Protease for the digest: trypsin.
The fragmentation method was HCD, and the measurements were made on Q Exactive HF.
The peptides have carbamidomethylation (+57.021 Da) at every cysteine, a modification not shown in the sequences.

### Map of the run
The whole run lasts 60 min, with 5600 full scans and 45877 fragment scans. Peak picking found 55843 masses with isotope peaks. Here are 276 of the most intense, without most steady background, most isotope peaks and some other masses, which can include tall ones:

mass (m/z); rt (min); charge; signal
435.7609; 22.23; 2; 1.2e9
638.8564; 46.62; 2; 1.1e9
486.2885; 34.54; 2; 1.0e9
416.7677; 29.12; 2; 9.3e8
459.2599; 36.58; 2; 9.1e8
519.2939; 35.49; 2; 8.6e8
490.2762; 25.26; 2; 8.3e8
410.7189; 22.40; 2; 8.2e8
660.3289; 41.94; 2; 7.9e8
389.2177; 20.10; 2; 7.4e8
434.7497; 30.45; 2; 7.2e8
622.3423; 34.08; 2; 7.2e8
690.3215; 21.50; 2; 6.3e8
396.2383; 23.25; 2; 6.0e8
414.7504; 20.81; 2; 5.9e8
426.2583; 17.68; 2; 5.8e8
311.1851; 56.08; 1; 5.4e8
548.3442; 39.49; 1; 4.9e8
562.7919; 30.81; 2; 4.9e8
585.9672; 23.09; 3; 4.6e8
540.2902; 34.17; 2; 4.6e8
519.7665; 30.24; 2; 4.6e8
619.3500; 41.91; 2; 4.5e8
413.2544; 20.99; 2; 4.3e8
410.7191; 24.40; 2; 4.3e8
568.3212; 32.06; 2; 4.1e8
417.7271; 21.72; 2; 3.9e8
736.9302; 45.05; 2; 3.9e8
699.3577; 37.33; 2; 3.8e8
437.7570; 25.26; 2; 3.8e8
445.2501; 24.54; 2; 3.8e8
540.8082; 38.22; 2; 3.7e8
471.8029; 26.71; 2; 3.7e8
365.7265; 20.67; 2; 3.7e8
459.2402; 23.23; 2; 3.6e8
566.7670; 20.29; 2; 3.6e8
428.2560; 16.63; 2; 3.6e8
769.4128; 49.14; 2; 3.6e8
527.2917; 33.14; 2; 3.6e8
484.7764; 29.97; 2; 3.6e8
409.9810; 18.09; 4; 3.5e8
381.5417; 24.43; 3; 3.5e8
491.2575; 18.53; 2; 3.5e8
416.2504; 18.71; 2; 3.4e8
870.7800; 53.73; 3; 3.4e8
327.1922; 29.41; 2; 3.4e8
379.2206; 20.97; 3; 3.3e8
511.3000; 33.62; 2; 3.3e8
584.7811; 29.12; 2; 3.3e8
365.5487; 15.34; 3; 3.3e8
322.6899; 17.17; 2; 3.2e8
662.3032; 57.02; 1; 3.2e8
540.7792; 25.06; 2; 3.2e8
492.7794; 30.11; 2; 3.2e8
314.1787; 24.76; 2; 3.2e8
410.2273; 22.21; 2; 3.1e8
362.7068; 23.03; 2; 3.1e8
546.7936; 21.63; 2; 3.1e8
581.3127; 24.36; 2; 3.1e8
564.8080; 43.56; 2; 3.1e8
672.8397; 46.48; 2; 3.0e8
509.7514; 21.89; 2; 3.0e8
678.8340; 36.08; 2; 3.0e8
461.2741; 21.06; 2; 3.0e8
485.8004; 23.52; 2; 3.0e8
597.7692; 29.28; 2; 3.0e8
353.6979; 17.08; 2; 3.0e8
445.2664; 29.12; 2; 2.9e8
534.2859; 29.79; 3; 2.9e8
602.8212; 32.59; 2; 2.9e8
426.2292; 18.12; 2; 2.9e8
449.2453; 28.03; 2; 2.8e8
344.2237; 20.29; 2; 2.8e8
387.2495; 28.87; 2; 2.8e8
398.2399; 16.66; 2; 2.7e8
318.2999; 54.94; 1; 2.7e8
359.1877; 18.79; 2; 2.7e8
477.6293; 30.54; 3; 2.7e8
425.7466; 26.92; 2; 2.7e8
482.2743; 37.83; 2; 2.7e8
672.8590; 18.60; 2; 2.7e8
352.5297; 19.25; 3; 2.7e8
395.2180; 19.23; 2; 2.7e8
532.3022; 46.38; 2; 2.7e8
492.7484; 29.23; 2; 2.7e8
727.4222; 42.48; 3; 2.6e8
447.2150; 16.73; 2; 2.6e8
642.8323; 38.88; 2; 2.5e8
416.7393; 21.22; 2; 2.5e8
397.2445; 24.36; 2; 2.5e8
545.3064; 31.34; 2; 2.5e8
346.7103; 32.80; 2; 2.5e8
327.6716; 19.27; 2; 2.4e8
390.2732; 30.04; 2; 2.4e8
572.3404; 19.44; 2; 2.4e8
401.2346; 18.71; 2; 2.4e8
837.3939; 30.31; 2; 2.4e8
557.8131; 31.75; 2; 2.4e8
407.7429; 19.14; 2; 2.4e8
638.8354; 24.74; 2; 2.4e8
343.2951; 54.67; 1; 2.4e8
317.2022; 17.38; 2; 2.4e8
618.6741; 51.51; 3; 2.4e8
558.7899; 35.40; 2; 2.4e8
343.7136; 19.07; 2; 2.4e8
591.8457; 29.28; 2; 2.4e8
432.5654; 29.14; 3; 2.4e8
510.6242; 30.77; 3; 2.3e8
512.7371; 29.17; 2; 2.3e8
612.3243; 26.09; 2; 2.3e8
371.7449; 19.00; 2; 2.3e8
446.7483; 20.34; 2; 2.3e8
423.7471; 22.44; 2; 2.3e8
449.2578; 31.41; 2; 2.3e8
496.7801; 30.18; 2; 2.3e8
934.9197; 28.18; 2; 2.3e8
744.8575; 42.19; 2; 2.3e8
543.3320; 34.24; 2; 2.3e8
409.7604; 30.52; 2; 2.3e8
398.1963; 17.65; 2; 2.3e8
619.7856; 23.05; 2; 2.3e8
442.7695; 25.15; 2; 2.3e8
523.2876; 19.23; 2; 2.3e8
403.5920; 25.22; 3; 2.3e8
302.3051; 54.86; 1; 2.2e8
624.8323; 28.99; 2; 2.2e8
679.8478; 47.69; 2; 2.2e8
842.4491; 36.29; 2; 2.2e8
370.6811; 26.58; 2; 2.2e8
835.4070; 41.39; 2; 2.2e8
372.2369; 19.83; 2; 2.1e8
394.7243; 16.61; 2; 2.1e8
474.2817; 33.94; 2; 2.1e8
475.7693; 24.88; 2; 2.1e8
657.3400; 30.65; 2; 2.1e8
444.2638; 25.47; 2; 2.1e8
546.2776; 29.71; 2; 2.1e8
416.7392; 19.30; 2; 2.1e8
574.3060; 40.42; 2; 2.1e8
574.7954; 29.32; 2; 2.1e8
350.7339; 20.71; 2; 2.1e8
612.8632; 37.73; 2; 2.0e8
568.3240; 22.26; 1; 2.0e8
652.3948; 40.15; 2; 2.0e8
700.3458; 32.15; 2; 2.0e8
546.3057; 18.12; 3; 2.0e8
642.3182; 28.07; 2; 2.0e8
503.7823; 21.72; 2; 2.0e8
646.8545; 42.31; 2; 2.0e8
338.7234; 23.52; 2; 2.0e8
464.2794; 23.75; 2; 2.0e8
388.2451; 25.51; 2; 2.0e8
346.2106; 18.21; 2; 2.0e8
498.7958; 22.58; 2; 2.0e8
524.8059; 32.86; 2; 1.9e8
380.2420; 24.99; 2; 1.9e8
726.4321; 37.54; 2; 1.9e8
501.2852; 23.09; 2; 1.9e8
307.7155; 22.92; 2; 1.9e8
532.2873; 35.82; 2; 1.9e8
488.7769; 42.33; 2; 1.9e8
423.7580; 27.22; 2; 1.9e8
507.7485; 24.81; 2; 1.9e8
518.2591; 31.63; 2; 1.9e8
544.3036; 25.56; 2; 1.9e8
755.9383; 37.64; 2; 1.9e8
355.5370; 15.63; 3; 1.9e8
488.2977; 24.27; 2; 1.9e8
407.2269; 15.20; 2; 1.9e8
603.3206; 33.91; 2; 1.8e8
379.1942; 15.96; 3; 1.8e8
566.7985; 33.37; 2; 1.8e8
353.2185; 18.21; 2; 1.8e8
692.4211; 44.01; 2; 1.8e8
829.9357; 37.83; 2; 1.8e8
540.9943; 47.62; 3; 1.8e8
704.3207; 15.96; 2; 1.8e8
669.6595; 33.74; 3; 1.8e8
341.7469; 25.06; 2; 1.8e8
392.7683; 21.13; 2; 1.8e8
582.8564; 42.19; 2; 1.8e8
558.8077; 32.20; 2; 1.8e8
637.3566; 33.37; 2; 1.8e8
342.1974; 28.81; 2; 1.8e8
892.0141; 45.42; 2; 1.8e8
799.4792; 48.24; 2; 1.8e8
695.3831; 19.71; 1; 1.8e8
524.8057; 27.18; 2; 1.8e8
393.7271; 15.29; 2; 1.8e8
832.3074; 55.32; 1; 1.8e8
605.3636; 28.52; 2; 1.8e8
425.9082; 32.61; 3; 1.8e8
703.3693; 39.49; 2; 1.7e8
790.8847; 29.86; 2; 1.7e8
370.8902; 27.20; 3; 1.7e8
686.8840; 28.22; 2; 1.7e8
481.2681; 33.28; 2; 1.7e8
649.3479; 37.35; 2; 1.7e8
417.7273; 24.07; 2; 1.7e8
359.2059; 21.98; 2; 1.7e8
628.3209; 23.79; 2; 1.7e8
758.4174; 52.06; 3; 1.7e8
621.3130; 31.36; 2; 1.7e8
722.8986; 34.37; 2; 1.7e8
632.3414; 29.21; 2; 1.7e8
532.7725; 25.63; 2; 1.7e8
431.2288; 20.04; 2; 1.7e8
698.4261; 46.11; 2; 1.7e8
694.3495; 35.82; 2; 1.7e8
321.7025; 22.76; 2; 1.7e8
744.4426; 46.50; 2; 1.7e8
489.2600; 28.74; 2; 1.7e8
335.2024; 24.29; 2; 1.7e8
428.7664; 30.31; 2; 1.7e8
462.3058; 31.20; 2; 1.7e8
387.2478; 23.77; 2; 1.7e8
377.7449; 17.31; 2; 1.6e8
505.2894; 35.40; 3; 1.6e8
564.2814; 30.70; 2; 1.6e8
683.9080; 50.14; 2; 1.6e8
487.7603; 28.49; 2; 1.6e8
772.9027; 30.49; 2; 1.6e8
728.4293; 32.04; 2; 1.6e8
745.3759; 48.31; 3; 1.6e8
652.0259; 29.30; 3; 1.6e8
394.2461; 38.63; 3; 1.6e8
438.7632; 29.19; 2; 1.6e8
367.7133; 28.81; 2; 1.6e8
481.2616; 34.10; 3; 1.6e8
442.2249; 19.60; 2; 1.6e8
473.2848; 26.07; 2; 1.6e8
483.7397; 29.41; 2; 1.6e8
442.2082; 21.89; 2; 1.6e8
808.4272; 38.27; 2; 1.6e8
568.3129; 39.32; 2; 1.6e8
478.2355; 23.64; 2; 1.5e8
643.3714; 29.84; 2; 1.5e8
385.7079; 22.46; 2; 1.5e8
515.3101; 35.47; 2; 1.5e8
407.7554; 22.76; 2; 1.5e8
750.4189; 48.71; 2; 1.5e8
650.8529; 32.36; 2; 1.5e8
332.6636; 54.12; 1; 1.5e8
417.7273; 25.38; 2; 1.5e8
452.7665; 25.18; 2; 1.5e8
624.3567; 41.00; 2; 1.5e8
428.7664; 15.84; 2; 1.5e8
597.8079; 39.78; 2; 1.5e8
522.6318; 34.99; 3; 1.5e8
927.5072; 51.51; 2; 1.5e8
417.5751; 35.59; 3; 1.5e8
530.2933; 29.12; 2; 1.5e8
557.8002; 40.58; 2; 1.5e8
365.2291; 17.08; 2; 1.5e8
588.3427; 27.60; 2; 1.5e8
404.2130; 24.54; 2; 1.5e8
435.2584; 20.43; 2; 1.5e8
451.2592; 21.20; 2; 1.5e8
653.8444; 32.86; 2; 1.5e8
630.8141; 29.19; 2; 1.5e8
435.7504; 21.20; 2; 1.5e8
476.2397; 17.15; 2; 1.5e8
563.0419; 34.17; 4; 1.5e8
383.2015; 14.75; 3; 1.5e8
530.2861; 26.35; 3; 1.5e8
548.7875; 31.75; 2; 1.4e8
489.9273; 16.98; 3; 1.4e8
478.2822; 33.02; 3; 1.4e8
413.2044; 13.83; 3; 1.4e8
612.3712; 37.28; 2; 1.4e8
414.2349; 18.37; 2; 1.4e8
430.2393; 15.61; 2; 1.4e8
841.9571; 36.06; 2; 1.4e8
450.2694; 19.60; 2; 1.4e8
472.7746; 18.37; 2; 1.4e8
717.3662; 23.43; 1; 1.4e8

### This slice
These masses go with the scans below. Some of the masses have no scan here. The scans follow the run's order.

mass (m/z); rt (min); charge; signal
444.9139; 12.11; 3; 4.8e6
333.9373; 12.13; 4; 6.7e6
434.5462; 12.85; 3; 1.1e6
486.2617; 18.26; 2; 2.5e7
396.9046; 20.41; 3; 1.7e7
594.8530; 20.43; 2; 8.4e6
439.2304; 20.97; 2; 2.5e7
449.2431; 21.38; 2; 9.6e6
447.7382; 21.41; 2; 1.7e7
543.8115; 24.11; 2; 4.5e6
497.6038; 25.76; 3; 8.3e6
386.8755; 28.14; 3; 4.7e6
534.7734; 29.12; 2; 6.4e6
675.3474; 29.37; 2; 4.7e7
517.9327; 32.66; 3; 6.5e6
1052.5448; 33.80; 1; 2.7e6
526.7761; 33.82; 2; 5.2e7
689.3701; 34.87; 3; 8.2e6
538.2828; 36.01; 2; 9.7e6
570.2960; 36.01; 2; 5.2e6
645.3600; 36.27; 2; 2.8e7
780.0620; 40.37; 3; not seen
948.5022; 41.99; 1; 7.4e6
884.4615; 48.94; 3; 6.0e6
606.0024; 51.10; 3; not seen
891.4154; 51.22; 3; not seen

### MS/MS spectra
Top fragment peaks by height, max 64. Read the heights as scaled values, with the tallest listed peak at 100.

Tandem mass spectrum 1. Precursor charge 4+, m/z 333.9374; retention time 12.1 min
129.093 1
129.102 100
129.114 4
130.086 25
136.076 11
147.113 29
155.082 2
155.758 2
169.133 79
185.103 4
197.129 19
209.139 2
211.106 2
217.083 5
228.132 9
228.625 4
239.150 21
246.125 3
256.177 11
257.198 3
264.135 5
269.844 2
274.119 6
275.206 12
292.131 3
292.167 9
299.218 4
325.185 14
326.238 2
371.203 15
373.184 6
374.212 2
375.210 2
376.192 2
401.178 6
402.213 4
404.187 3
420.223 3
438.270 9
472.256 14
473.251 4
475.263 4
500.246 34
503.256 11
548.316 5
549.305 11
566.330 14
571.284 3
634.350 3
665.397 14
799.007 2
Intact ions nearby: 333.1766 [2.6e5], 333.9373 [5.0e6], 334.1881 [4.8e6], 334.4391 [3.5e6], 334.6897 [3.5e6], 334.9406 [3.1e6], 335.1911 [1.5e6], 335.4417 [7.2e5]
Fragment assignments: y1-H2O 129.10 | imm. R 129.11 | y1-NH3 130.09 | imm. Y 136.08 | y1 147.11 | b2-NH3 239.15 | b2 256.18 | y2-H2O 257.20 | y2 275.21 | internal PVQ 325.19 | b3 371.20 | internal RDE 401.18 | internal QYK 420.22 | y3 438.27 | y8-NH3++ 473.25 | b4 500.25 | y4-H2O 548.32 | y4-NH3 549.31 | y4 566.33 | b5 571.28 | y5 665.40
ID: VRDEAPVQYKK (firm)

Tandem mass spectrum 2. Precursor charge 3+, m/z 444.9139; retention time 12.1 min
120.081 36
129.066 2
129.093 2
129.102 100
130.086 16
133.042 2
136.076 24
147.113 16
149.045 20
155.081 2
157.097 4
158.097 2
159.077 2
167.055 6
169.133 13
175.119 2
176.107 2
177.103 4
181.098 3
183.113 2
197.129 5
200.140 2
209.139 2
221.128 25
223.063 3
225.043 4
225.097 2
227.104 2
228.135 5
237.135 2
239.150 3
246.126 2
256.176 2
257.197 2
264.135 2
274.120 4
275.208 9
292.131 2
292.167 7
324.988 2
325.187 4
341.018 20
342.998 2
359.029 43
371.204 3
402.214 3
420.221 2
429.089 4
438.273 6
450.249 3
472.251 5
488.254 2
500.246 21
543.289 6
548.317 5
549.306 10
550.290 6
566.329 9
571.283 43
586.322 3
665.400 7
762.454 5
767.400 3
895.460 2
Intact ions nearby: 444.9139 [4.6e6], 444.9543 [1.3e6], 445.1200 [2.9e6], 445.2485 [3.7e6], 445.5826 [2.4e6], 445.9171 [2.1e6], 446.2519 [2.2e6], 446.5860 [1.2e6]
The same neutral mass as scan 1, in a different charge state and at about the same time. Recurring here: scan 1's b3, b4, b5, y1, y2, y3, y4 and y5.
Fragment assignments: b2-NH3++ 120.08 | y1-H2O 129.10 | y1-NH3 130.09 | imm. Y 136.08 | y1 147.11 | b3-H2O++ 177.10 | b2-NH3 239.15 | b2 256.18 | y2-H2O 257.20 | y2 275.21 | internal PVQ 325.19 | b3 371.20 | internal QYK 420.22 | y3 438.27 | a4 472.25 | b4 500.25 | a5 543.29 | y4-H2O 548.32 | y4-NH3 549.31 | y4 566.33 | b5 571.28 | y5 665.40 | y6 762.45 | b7 767.40 | b8 895.46
ID: VRDEAPVQYKK (firm)

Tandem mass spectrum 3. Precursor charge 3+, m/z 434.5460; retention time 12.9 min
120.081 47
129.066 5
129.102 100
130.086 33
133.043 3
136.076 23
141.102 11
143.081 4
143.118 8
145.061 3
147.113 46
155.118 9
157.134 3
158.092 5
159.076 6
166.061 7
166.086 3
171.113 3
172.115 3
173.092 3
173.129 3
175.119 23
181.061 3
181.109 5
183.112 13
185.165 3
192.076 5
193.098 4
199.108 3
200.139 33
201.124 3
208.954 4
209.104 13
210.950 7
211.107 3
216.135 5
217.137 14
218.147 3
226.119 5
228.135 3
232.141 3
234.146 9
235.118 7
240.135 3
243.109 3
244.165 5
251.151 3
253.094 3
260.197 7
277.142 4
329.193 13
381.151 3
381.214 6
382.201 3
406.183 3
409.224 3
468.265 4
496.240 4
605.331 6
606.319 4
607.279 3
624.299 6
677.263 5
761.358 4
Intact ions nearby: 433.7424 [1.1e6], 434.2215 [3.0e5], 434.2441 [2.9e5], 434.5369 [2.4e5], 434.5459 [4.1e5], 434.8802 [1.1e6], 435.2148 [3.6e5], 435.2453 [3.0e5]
Fragment assignments: imm. F 120.08 | y1-H2O 129.10 | y1-NH3 130.09 | y1 147.11 | a2 200.14 | b2-NH3 211.11 | y2-H2O 216.14 | b2 228.14 | y2 234.15 | internal HQD 381.15 | y3 381.21 | y4 496.24 | y5-NH3 607.28 | y5 624.30 | y6 761.36
ID: NIQNAHQDFSK (firm)

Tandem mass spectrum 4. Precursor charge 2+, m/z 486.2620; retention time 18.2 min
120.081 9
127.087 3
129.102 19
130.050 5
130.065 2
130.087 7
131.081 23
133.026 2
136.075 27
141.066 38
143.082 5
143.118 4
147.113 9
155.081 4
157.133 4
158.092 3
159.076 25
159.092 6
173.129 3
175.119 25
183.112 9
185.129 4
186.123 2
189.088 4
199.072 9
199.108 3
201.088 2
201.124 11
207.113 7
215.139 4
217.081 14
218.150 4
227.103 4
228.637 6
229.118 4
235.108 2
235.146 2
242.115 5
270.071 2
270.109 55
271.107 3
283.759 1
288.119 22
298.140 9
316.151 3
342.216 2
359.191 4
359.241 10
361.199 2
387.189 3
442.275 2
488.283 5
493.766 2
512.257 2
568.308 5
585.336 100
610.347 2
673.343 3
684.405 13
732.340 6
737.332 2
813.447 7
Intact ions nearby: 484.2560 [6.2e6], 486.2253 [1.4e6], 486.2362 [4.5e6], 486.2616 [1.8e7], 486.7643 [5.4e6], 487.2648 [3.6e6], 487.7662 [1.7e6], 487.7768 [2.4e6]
Fragment assignments: a2 131.08 | b2-H2O 141.07 | internal AI-CO 157.13 | y1-NH3 158.09 | b2 159.08 | y1 175.12 | internal AI 185.13 | internal SE-CO 189.09 | internal SE-H2O 199.07 | internal PE-CO 199.11 | internal EA 201.09 | internal EV-CO 201.12 | internal SE 217.08 | internal PE 227.10 | internal EV 229.12 | b3-H2O 270.11 | b3 288.12 | internal PEA 298.14 | internal SEV 316.15 | y3-NH3 342.22 | a4 359.19 | y3 359.24 | b4 387.19 | y4 488.28 | y5-NH3 568.31 | y5 585.34 | y6 684.41 | y7 813.45
ID: ASEVPEAIR (firm)

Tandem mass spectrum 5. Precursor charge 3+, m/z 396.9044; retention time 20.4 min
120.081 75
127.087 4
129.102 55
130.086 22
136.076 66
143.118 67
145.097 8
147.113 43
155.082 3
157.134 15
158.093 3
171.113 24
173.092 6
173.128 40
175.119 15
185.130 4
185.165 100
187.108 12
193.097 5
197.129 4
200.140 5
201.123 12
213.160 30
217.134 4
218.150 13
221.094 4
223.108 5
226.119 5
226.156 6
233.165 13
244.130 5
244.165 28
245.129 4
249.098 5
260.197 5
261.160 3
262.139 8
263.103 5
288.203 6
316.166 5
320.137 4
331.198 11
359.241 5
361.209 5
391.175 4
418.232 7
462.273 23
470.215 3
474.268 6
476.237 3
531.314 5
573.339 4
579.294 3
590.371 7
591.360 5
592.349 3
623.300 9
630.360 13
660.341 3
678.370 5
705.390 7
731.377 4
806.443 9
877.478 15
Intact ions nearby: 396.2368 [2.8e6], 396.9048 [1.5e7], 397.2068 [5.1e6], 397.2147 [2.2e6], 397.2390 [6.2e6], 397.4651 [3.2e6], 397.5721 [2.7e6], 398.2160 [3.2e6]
Fragment assignments: imm. F 120.08 | y1-H2O 129.10 | y1-NH3 130.09 | y1 147.11 | a2 185.17 | y2-H2O 200.14 | y2-NH3 201.12 | b2 213.16 | y2 218.15 | internal PFA 316.17 | y4 462.27 | y5-NH3 573.34 | y5 590.37 | y6 705.39 | y7 806.44 | y8 877.48
ID: VLVATDKPFAK (firm)

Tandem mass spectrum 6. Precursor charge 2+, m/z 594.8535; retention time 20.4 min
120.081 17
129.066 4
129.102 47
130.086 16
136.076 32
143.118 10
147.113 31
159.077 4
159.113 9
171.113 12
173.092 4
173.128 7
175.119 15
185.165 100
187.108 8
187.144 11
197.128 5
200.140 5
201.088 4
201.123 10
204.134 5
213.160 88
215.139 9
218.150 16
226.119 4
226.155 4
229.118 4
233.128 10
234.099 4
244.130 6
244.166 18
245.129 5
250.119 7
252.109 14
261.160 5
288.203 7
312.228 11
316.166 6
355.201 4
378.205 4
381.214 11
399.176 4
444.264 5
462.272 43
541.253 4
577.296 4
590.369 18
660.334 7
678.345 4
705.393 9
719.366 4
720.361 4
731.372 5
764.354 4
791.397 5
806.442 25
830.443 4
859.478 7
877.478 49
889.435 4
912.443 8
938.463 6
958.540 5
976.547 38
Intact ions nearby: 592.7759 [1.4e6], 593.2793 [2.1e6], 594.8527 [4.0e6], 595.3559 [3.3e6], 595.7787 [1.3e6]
The same neutral mass as scan 5, in a different charge state and at about the same time. Shared peaks include scan 5's b2, y1, y2, y4, y5, y6, y7 and y8.
Fragment assignments: imm. F 120.08 | y1-H2O 129.10 | y1-NH3 130.09 | internal VA-CO 143.12 | y1 147.11 | internal VA 171.11 | internal AT 173.09 | a2 185.17 | y2-H2O 200.14 | y2-NH3 201.12 | b2 213.16 | y2 218.15 | internal KP 226.16 | internal DK 244.13 | internal PF 245.13 | b3 312.23 | internal PFA 316.17 | y4-H2O 444.26 | y4 462.27 | y5 590.37 | y6 705.39 | y7 806.44 | y8 877.48 | y9-H2O 958.54 | y9 976.55
ID: VLVATDKPFAK (firm)

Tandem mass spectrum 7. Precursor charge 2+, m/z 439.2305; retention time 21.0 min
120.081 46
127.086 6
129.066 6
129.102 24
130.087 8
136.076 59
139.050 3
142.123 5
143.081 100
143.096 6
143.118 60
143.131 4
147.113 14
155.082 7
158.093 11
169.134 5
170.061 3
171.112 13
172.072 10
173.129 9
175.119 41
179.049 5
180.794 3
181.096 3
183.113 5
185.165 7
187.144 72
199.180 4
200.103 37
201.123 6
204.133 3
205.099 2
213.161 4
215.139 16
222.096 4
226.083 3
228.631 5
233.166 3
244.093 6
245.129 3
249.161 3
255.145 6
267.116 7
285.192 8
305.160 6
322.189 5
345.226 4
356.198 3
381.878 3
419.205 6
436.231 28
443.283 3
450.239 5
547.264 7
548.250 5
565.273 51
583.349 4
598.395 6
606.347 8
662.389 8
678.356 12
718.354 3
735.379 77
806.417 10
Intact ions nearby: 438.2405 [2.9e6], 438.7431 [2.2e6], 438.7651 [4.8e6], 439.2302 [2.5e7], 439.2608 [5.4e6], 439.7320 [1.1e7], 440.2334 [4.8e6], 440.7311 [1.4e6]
Fragment assignments: imm. F 120.08 | internal AG 129.07 | b2 143.08 | internal GL-CO 143.12 | y1-NH3 158.09 | internal GL 171.11 | y1 175.12 | b3 200.10 | internal EN-H2O 226.08 | internal EN 244.09 | y2-NH3 305.16 | y2 322.19 | y3-NH3 419.21 | y3 436.23 | y4-H2O 547.26 | y4-NH3 548.25 | y4 565.27 | y5 678.36 | y6-NH3 718.35 | y6 735.38 | y7 806.42
ID: AAGLENFR (firm)

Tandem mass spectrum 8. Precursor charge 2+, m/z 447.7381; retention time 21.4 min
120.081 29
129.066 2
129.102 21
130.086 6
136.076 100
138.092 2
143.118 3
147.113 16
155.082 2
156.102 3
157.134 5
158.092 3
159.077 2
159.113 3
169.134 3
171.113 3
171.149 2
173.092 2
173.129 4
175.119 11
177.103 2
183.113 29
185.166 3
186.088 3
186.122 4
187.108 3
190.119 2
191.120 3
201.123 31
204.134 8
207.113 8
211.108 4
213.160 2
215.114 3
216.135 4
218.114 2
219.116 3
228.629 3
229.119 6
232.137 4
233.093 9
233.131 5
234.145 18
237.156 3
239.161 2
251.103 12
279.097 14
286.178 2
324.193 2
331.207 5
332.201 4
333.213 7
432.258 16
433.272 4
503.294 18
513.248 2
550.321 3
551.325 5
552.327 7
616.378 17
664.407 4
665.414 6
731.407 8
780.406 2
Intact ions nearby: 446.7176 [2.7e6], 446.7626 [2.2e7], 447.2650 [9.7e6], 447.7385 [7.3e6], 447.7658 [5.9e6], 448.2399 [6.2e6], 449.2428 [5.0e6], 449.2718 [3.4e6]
Fragment assignments: imm. Y 136.08 | internal AT-H2O 155.08 | y1-NH3 158.09 | internal AT 173.09 | internal TV-CO 173.13 | y1 175.12 | internal TV-H2O 183.11 | internal TV 201.12 | y2-NH3 215.11 | internal DL 229.12 | y2 232.14 | a2 251.10 | b2 279.10 | internal LAT 286.18 | y3 331.21 | y4 432.26 | y5 503.29 | y6 616.38 | y7 731.41
ID: YDLATVGR (firm)

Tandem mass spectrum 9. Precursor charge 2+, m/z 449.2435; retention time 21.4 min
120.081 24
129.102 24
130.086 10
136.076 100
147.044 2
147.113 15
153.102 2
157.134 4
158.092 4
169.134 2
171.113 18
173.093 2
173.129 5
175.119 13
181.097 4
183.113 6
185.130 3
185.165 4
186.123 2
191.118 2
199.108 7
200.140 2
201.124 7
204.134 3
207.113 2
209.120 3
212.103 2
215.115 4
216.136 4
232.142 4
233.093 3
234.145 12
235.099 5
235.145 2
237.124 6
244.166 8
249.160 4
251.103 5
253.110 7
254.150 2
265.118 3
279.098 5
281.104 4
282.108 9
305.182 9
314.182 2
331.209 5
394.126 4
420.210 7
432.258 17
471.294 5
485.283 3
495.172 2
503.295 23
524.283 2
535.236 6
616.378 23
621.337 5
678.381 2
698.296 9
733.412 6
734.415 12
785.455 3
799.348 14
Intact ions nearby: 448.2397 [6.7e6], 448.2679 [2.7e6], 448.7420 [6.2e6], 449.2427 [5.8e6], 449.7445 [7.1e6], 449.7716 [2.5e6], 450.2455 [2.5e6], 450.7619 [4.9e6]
Fragment assignments: imm. Y 136.08 | internal LA-CO 157.13 | y1-NH3 158.09 | internal AT 173.09 | internal TV-CO 173.13 | y1 175.12 | internal TV-H2O 183.11 | internal LA 185.13 | internal TV 201.12 | y2-NH3 215.12 | y2 232.14 | a2 251.10 | b2 279.10 | y3-NH3 314.18 | y3 331.21 | y4 432.26 | y5-H2O 485.28 | y5 503.30 | y6 616.38
ID: YDLATVGR picked at isotope +3 (firm)

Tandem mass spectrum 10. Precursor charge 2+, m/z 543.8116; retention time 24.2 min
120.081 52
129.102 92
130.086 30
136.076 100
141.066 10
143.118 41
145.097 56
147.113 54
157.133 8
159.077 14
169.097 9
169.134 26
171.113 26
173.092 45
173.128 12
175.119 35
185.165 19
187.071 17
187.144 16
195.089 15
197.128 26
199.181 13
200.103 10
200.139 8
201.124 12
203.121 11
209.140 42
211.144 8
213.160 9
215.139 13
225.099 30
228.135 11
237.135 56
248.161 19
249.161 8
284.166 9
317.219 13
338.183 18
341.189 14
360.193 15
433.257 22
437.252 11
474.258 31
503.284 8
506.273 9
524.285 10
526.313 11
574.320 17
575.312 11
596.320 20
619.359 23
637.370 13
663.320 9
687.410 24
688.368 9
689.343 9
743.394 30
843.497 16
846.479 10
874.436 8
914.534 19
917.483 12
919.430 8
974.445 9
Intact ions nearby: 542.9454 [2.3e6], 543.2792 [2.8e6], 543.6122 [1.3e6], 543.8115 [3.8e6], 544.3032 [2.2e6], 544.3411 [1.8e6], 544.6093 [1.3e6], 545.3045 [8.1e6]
Fragment assignments: y1-H2O 129.10 | y1-NH3 130.09 | y1 147.11 | b2 200.14 | y5 574.32 | y6 687.41
ID: KAAELIQEGK (tentative)

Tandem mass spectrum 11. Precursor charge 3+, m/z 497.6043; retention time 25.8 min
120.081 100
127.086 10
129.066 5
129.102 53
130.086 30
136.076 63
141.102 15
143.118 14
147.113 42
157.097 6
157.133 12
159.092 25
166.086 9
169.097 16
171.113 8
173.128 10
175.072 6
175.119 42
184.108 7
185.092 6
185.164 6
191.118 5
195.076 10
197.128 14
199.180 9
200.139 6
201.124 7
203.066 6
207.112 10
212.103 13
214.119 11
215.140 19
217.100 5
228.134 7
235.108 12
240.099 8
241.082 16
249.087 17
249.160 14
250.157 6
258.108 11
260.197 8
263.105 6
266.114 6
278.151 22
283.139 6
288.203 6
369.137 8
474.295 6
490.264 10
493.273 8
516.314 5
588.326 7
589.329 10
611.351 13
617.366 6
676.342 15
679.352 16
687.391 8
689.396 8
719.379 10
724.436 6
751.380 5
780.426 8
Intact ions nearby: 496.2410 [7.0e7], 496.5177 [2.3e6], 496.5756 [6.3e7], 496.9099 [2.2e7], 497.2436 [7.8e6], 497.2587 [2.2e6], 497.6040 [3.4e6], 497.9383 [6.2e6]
Fragment assignments: y1-H2O 129.10 | y1-NH3 130.09 | y1 147.11 | a2 184.11 | b2-NH3 195.08 | b2 212.10 | y2 260.20 | b3-NH3 266.11 | b3 283.14 | y4 474.30 | y5 611.35 | y6 724.44
ID: NPAVQQEIHDVIK (firm)

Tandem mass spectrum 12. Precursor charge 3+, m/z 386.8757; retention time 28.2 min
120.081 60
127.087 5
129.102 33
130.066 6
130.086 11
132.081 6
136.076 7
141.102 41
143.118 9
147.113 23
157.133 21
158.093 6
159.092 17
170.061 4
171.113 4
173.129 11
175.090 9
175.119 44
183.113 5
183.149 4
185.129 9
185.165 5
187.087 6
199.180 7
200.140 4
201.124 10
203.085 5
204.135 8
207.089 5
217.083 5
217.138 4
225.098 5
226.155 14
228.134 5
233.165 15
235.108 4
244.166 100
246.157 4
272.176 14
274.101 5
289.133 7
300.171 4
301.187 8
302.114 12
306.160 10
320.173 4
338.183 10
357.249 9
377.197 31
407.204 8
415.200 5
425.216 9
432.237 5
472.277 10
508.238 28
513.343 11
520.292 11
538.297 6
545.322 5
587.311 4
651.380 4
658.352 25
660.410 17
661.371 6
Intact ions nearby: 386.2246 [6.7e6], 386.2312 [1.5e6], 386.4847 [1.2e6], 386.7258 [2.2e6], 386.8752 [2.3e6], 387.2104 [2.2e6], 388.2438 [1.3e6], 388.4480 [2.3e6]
Fragment assignments: y1-NH3 158.09 | a2 173.13 | y1 175.12 | b2-H2O 183.11 | b2 201.12 | y2-NH3 289.13 | y2 306.16 | b3-H2O 320.17 | b3 338.18 | y3 377.20 | b4-H2O 407.20 | b4 425.22 | y4 508.24 | b5-H2O 520.29 | b5 538.30 | b6 651.38
ID: TVHSLLMAMR (firm)

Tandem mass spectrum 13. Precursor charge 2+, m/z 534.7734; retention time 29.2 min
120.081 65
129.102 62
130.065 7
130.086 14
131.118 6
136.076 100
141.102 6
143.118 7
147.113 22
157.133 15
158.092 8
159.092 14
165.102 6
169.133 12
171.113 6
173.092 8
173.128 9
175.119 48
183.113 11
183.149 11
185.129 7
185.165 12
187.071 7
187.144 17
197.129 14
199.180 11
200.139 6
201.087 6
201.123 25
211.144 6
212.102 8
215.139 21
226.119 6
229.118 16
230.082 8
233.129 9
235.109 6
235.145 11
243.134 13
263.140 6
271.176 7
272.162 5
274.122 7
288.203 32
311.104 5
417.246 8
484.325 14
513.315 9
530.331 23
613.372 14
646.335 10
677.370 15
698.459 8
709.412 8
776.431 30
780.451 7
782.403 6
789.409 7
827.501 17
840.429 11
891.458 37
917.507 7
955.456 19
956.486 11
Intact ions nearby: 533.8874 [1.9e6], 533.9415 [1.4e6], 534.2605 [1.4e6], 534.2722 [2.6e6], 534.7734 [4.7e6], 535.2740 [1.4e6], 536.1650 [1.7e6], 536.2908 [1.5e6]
Fragment assignments: imm. Y 136.08 | y1-NH3 158.09 | y1 175.12 | a2 201.12 | b2 229.12 | y2-NH3 271.18 | y2 288.20 | y3 417.25 | y4 530.33 | y5 677.37 | y6-CH4SO 776.43 | y6 840.43 | y7-CH4SO 891.46 | y7 955.46
ID: IDYM[+15.9949]LELR (firm)

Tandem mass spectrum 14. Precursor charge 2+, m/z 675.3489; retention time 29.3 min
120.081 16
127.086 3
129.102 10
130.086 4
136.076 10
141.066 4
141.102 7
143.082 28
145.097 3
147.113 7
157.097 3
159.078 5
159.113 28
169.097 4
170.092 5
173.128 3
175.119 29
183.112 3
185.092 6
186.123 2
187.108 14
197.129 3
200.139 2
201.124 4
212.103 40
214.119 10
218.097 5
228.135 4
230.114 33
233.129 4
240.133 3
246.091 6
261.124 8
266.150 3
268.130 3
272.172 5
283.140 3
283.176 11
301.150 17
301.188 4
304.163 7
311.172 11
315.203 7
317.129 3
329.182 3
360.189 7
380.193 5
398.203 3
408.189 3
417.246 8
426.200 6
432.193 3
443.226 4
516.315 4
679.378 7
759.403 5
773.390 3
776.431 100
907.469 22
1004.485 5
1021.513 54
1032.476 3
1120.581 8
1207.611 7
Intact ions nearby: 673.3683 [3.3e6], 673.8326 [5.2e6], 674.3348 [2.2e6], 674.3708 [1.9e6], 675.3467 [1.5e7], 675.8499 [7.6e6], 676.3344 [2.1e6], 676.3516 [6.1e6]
Fragment assignments: imm. Y 136.08 | internal AS-H2O 141.07 | b2 143.08 | internal AS 159.08 | internal SV-CO 159.11 | internal SV-H2O 169.10 | y1 175.12 | internal VN-CO 186.12 | internal SV 187.11 | b3-H2O 212.10 | internal VN 214.12 | internal NM-CO 218.10 | b3 230.11 | internal PY-CO 233.13 | internal NM 246.09 | internal PY 261.12 | internal SVN-H2O 283.14 | internal SVN 301.15 | a4 301.19 | y2 304.16 | b4-H2O 311.17 | b4 329.18 | internal PYV 360.19 | y3 417.25 | b5-NH3 426.20 | internal SVNM 432.19 | b5 443.23 | y4 516.32 | y5 679.38 | y6-NH3 759.40 | y6 776.43 | y7 907.47 | y8-NH3 1004.49 | y8 1021.51 | y9 1120.58 | y10 1207.61
ID: AASVNMPYVIER (firm)

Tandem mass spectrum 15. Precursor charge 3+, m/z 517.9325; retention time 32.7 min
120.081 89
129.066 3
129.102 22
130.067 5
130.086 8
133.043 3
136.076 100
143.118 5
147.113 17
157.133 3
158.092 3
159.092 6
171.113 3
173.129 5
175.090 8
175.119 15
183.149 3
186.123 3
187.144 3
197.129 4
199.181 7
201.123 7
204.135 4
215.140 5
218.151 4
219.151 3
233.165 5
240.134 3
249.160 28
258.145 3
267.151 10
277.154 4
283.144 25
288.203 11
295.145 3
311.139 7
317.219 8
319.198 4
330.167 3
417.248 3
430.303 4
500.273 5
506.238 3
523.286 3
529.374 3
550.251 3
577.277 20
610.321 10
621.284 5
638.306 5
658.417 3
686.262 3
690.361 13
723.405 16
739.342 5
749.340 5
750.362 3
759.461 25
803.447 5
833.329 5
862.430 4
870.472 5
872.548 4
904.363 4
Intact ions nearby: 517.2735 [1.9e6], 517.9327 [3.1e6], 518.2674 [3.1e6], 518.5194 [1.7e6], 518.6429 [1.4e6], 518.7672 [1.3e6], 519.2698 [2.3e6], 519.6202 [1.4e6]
Fragment assignments: imm. C(cam) 133.04 | imm. Y 136.08 | y1-NH3 158.09 | y1 175.12 | b2-H2O 240.13 | b2 258.15 | y2 288.20 | y3 417.25 | b4 550.25 | y4 577.28 | b5 621.28 | y5 690.36 | b6 749.34 | y6 803.45 | b7 862.43
ID: KEEYAQLLCELR (firm)
Apparently also in the isolation window: YITEVLGIK (2+), giving y1 147.11 | b2 277.15 | y3 317.22 | y4 430.30 | y5 529.37 | y6 658.42 | y7 759.46 | y8 872.55

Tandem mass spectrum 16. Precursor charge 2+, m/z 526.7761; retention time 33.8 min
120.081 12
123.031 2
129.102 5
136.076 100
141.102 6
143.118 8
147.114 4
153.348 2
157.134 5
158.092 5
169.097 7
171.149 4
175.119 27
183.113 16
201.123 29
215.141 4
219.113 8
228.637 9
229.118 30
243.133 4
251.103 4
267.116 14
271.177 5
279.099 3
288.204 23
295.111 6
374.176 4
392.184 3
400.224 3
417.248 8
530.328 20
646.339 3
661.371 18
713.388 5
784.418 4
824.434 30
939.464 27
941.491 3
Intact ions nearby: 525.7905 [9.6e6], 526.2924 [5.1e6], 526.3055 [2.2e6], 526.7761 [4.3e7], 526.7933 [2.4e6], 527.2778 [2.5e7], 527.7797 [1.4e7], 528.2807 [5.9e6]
Compared with scan 13, this peptide measures about 15.99 Da lighter. The peaks in common include scan 13's b2, y1, y2, y3 and y4. Shifted by that mass: scan 13's y5 to 661.37, y6 to 824.43, y7 to 939.46.
Fragment assignments: imm. Y 136.08 | y1-NH3 158.09 | y1 175.12 | a2 201.12 | internal LE-CO 215.14 | b2 229.12 | internal LE 243.13 | internal DY-CO 251.10 | internal YM-CO 267.12 | y2-NH3 271.18 | internal DY 279.10 | y2 288.20 | internal YM 295.11 | b3-H2O 374.18 | b3 392.18 | y3-NH3 400.22 | y3 417.25 | y4 530.33 | y5 661.37 | y6 824.43 | y7 939.46
ID: IDYMLELR (firm)

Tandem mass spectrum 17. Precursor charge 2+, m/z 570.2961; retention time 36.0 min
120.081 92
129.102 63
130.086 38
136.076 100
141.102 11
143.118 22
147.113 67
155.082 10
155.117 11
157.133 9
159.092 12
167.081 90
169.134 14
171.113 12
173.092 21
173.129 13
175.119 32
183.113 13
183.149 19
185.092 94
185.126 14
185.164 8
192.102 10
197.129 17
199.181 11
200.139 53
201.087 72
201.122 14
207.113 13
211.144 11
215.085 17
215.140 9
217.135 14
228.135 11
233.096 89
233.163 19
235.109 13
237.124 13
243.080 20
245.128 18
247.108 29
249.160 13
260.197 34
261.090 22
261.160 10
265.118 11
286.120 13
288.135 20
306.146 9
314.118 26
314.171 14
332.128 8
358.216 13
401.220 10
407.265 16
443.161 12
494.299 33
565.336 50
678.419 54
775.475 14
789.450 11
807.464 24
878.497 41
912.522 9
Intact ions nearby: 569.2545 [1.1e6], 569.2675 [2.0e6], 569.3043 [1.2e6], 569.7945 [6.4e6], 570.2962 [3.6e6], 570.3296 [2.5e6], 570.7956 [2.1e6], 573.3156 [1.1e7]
Fragment assignments: imm. F 120.08 | y1-H2O 129.10 | y1-NH3 130.09 | y1 147.11 | a2 233.10 | b2-H2O 243.08 | y2 260.20 | b2 261.09 | internal ASF-H2O 288.14 | internal ASF 306.15 | b3-H2O 314.12 | internal AEL 314.17 | b3 332.13 | y3 407.27 | b4-H2O 443.16 | y4 494.30 | y5 565.34 | y6 678.42 | y7-H2O 789.45 | y7 807.46 | y8 878.50
ID: EMAELASFIK picked at isotope +1 (firm)

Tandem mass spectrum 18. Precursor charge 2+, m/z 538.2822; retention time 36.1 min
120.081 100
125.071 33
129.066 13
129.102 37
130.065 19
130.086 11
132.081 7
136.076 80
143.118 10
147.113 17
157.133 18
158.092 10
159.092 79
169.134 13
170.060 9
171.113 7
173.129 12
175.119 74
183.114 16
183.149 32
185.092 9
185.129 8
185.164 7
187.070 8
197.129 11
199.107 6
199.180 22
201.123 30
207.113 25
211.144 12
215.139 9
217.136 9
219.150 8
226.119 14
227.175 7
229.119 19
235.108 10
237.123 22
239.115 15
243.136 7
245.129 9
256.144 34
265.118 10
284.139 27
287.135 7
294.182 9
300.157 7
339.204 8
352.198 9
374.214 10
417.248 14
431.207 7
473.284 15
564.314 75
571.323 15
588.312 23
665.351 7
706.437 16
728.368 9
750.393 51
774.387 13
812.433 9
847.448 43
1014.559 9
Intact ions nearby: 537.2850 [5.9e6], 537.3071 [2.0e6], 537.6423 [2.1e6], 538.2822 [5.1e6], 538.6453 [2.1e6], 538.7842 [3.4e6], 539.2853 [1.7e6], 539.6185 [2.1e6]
Fragment assignments: imm. F 120.08 | y1-NH3 158.09 | imm. W 159.09 | y1 175.12 | a2 201.12 | b2 229.12 | y2-NH3 287.14 | y3 417.25 | internal PWF 431.21 | y4 564.31 | y5 750.39 | y6 847.45
ID: IDPWFIER (firm)

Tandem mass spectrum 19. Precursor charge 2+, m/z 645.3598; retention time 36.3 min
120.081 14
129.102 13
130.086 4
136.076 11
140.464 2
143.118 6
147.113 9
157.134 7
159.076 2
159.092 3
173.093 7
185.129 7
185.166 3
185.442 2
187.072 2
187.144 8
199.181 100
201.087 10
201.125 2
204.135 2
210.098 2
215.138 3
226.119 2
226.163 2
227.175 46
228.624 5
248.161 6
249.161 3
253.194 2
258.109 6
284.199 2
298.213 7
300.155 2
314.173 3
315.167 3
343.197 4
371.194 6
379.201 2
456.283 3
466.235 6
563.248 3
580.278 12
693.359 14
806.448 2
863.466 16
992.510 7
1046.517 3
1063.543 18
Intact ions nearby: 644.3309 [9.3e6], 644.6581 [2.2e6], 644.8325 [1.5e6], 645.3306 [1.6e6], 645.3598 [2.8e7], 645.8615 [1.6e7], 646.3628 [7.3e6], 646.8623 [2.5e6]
Fragment assignments: y1-H2O 129.10 | y1-NH3 130.09 | y1 147.11 | internal LA-CO 157.13 | internal EG-CO 159.08 | internal AE-CO 173.09 | internal LA 185.13 | internal EG 187.07 | a2 199.18 | internal AE 201.09 | b2 227.18 | y2 248.16 | internal AEG 258.11 | internal GII 284.20 | b3 298.21 | internal EGI 300.16 | internal LAE 314.17 | internal INS 315.17 | internal LAEG 371.19 | y3 379.20 | y4 466.24 | y5-NH3 563.25 | y5 580.28 | y6 693.36 | y7 806.45 | y8 863.47 | y9 992.51 | y10-NH3 1046.52 | y10 1063.54
ID: LLAEGIINSMTK (firm)

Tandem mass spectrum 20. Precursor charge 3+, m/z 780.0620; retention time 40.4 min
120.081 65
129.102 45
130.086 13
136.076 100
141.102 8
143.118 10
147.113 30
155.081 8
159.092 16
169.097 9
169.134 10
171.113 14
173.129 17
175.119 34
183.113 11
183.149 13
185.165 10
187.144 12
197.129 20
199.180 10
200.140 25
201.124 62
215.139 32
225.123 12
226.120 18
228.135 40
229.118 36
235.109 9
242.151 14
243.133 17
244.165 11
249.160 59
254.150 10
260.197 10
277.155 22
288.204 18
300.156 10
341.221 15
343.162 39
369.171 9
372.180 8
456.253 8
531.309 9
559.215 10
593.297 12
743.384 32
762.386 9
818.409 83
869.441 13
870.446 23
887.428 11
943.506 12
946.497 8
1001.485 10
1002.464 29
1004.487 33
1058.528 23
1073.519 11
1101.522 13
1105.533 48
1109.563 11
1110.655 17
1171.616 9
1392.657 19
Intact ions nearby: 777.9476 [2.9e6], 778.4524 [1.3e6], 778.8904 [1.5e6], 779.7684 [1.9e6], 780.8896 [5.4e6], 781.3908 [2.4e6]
Fragment assignments: imm. F 120.08 | imm. Y 136.08 | y1 175.12 | a2 249.16 | b2 277.16 | internal ILN 341.22 | y7 887.43 | y9 1101.52 | y12 1392.66
ID: YILNLIDTPGHVDFSYEVSR (good)
Apparently also in the isolation window: DLNITWPQMSDLK (2+), giving y1 147.11 | b2 229.12 | y2 260.20 | b3 343.16 | y5 593.30 | y7 818.41 | y8 1004.49 | y9 1105.53

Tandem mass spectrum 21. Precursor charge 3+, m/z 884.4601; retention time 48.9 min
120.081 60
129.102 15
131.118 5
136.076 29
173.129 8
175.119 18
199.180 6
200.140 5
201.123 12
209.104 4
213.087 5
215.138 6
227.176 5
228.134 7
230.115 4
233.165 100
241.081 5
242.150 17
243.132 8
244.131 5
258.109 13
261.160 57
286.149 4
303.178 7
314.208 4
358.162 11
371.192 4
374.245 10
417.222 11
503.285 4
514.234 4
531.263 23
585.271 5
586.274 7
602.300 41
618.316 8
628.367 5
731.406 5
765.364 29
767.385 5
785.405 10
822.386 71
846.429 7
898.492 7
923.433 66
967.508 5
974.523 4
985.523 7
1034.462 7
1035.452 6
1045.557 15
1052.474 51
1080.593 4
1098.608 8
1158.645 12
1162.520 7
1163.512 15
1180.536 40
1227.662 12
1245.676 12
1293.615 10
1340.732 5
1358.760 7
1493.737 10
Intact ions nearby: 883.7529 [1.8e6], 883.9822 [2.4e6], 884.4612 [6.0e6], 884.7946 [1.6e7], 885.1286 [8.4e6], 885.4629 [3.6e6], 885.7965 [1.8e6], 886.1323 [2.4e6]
Fragment assignments: imm. F 120.08 | imm. Y 136.08 | internal IS-CO 173.13 | y1 175.12 | internal IL-CO 199.18 | internal KA 200.14 | internal IS 201.12 | internal LE-CO 215.14 | internal IL 227.18 | internal QE-CO 230.12 | a2 233.17 | internal LQ 242.15 | internal LE 243.13 | internal DK 244.13 | internal QE 258.11 | b2 261.16 | y2-NH3 286.15 | y2 303.18 | internal ISL 314.21 | internal LED 358.16 | internal LQE 371.19 | b3 374.25 | y3 417.22 | b4 503.29 | y4-NH3 514.23 | y4 531.26 | y5-NH3 585.27 | y5 602.30 | b5 618.32 | y6 765.36 | y7 822.39 | b7 846.43 | y8 923.43 | b8 974.52 | y9-H2O 1034.46 | y9-NH3 1035.45 | b9 1045.56 | y9 1052.47 | b10 1158.65 | y10-H2O 1162.52 | y10-NH3 1163.51 | y10 1180.54 | b11-H2O 1227.66 | b11 1245.68 | y11 1293.62 | b12 1358.76 | y13 1493.74
ID: FILEDLDKAISLLQETGYANNQR (firm)

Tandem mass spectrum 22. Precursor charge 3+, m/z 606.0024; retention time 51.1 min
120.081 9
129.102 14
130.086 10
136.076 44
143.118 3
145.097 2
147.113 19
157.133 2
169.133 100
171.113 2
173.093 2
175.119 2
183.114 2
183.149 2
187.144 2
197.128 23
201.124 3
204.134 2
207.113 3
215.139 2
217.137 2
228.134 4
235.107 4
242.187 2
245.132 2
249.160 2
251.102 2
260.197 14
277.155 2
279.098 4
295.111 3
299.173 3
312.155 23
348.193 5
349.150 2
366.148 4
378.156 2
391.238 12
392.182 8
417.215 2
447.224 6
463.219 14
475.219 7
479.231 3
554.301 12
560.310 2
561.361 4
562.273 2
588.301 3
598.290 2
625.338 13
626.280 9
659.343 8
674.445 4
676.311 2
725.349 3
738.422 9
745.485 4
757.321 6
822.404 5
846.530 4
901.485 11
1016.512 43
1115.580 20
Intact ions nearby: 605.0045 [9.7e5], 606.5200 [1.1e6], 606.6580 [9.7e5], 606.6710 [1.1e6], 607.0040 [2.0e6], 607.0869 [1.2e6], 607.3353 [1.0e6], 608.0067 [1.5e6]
Fragment assignments: y1-H2O 129.10 | y1-NH3 130.09 | imm. Y 136.08 | y1 147.11 | b2 228.13 | y2-H2O 242.19 | y2 260.20 | b3 299.17 | internal NAY 349.15 | internal AYM 366.15 | y5 561.36 | y6 674.45 | b6-H2O 676.31 | y7 745.49 | y8 846.53
ID: INAYMTLYTALTTVIK (firm)

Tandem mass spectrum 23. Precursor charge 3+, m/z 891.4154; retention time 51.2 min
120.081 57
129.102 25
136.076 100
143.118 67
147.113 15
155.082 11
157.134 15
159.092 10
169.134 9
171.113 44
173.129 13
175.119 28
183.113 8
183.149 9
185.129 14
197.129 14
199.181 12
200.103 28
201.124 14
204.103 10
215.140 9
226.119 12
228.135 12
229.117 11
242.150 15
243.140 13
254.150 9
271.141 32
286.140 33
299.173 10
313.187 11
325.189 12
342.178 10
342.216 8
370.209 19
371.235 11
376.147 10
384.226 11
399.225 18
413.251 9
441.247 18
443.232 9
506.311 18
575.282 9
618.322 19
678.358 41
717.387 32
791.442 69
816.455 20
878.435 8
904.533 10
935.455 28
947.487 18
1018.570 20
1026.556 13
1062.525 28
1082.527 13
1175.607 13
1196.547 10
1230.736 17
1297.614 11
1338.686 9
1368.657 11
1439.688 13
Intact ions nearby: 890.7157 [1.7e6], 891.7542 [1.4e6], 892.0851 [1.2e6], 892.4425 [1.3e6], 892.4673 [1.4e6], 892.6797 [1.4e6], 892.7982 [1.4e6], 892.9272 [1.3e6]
Fragment assignments: imm. F 120.08 | imm. Y 136.08 | a2 143.12 | b2 171.11 | y1 175.12 | internal LGD 286.14 | y3-NH3 342.22 | internal ILGD 399.23 | y4 506.31 | y6 678.36 | y7 791.44 | y8 904.53 | y9 1018.57
ID: GIYDSPYDAFTNYM[+15.9949]NILGDFIAR (good)

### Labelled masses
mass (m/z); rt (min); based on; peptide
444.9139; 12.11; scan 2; VRDEAPVQYKK
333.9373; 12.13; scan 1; VRDEAPVQYKK
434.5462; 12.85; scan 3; NIQNAHQDFSK
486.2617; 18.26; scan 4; ASEVPEAIR
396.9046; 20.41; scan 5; VLVATDKPFAK
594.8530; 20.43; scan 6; VLVATDKPFAK
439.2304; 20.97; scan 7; AAGLENFR
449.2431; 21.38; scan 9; YDLATVGR picked at isotope +3
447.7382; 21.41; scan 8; YDLATVGR
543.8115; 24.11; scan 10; KAAELIQEGK (uncertain)
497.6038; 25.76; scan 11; NPAVQQEIHDVIK
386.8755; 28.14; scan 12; TVHSLLMAMR
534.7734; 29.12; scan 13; IDYM[+15.9949]LELR
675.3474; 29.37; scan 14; AASVNMPYVIER
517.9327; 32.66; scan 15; KEEYAQLLCELR
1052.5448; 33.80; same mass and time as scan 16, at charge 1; IDYMLELR
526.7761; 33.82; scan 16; IDYMLELR
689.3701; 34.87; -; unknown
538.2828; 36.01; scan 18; IDPWFIER
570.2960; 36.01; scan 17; EMAELASFIK picked at isotope +1
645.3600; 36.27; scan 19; LLAEGIINSMTK
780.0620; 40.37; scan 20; YILNLIDTPGHVDFSYEVSR
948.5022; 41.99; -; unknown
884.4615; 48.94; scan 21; FILEDLDKAISLLQETGYANNQR
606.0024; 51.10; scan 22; INAYMTLYTALTTVIK
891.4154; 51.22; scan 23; GIYDSPYDAFTNYM[+15.9949]NILGDFIAR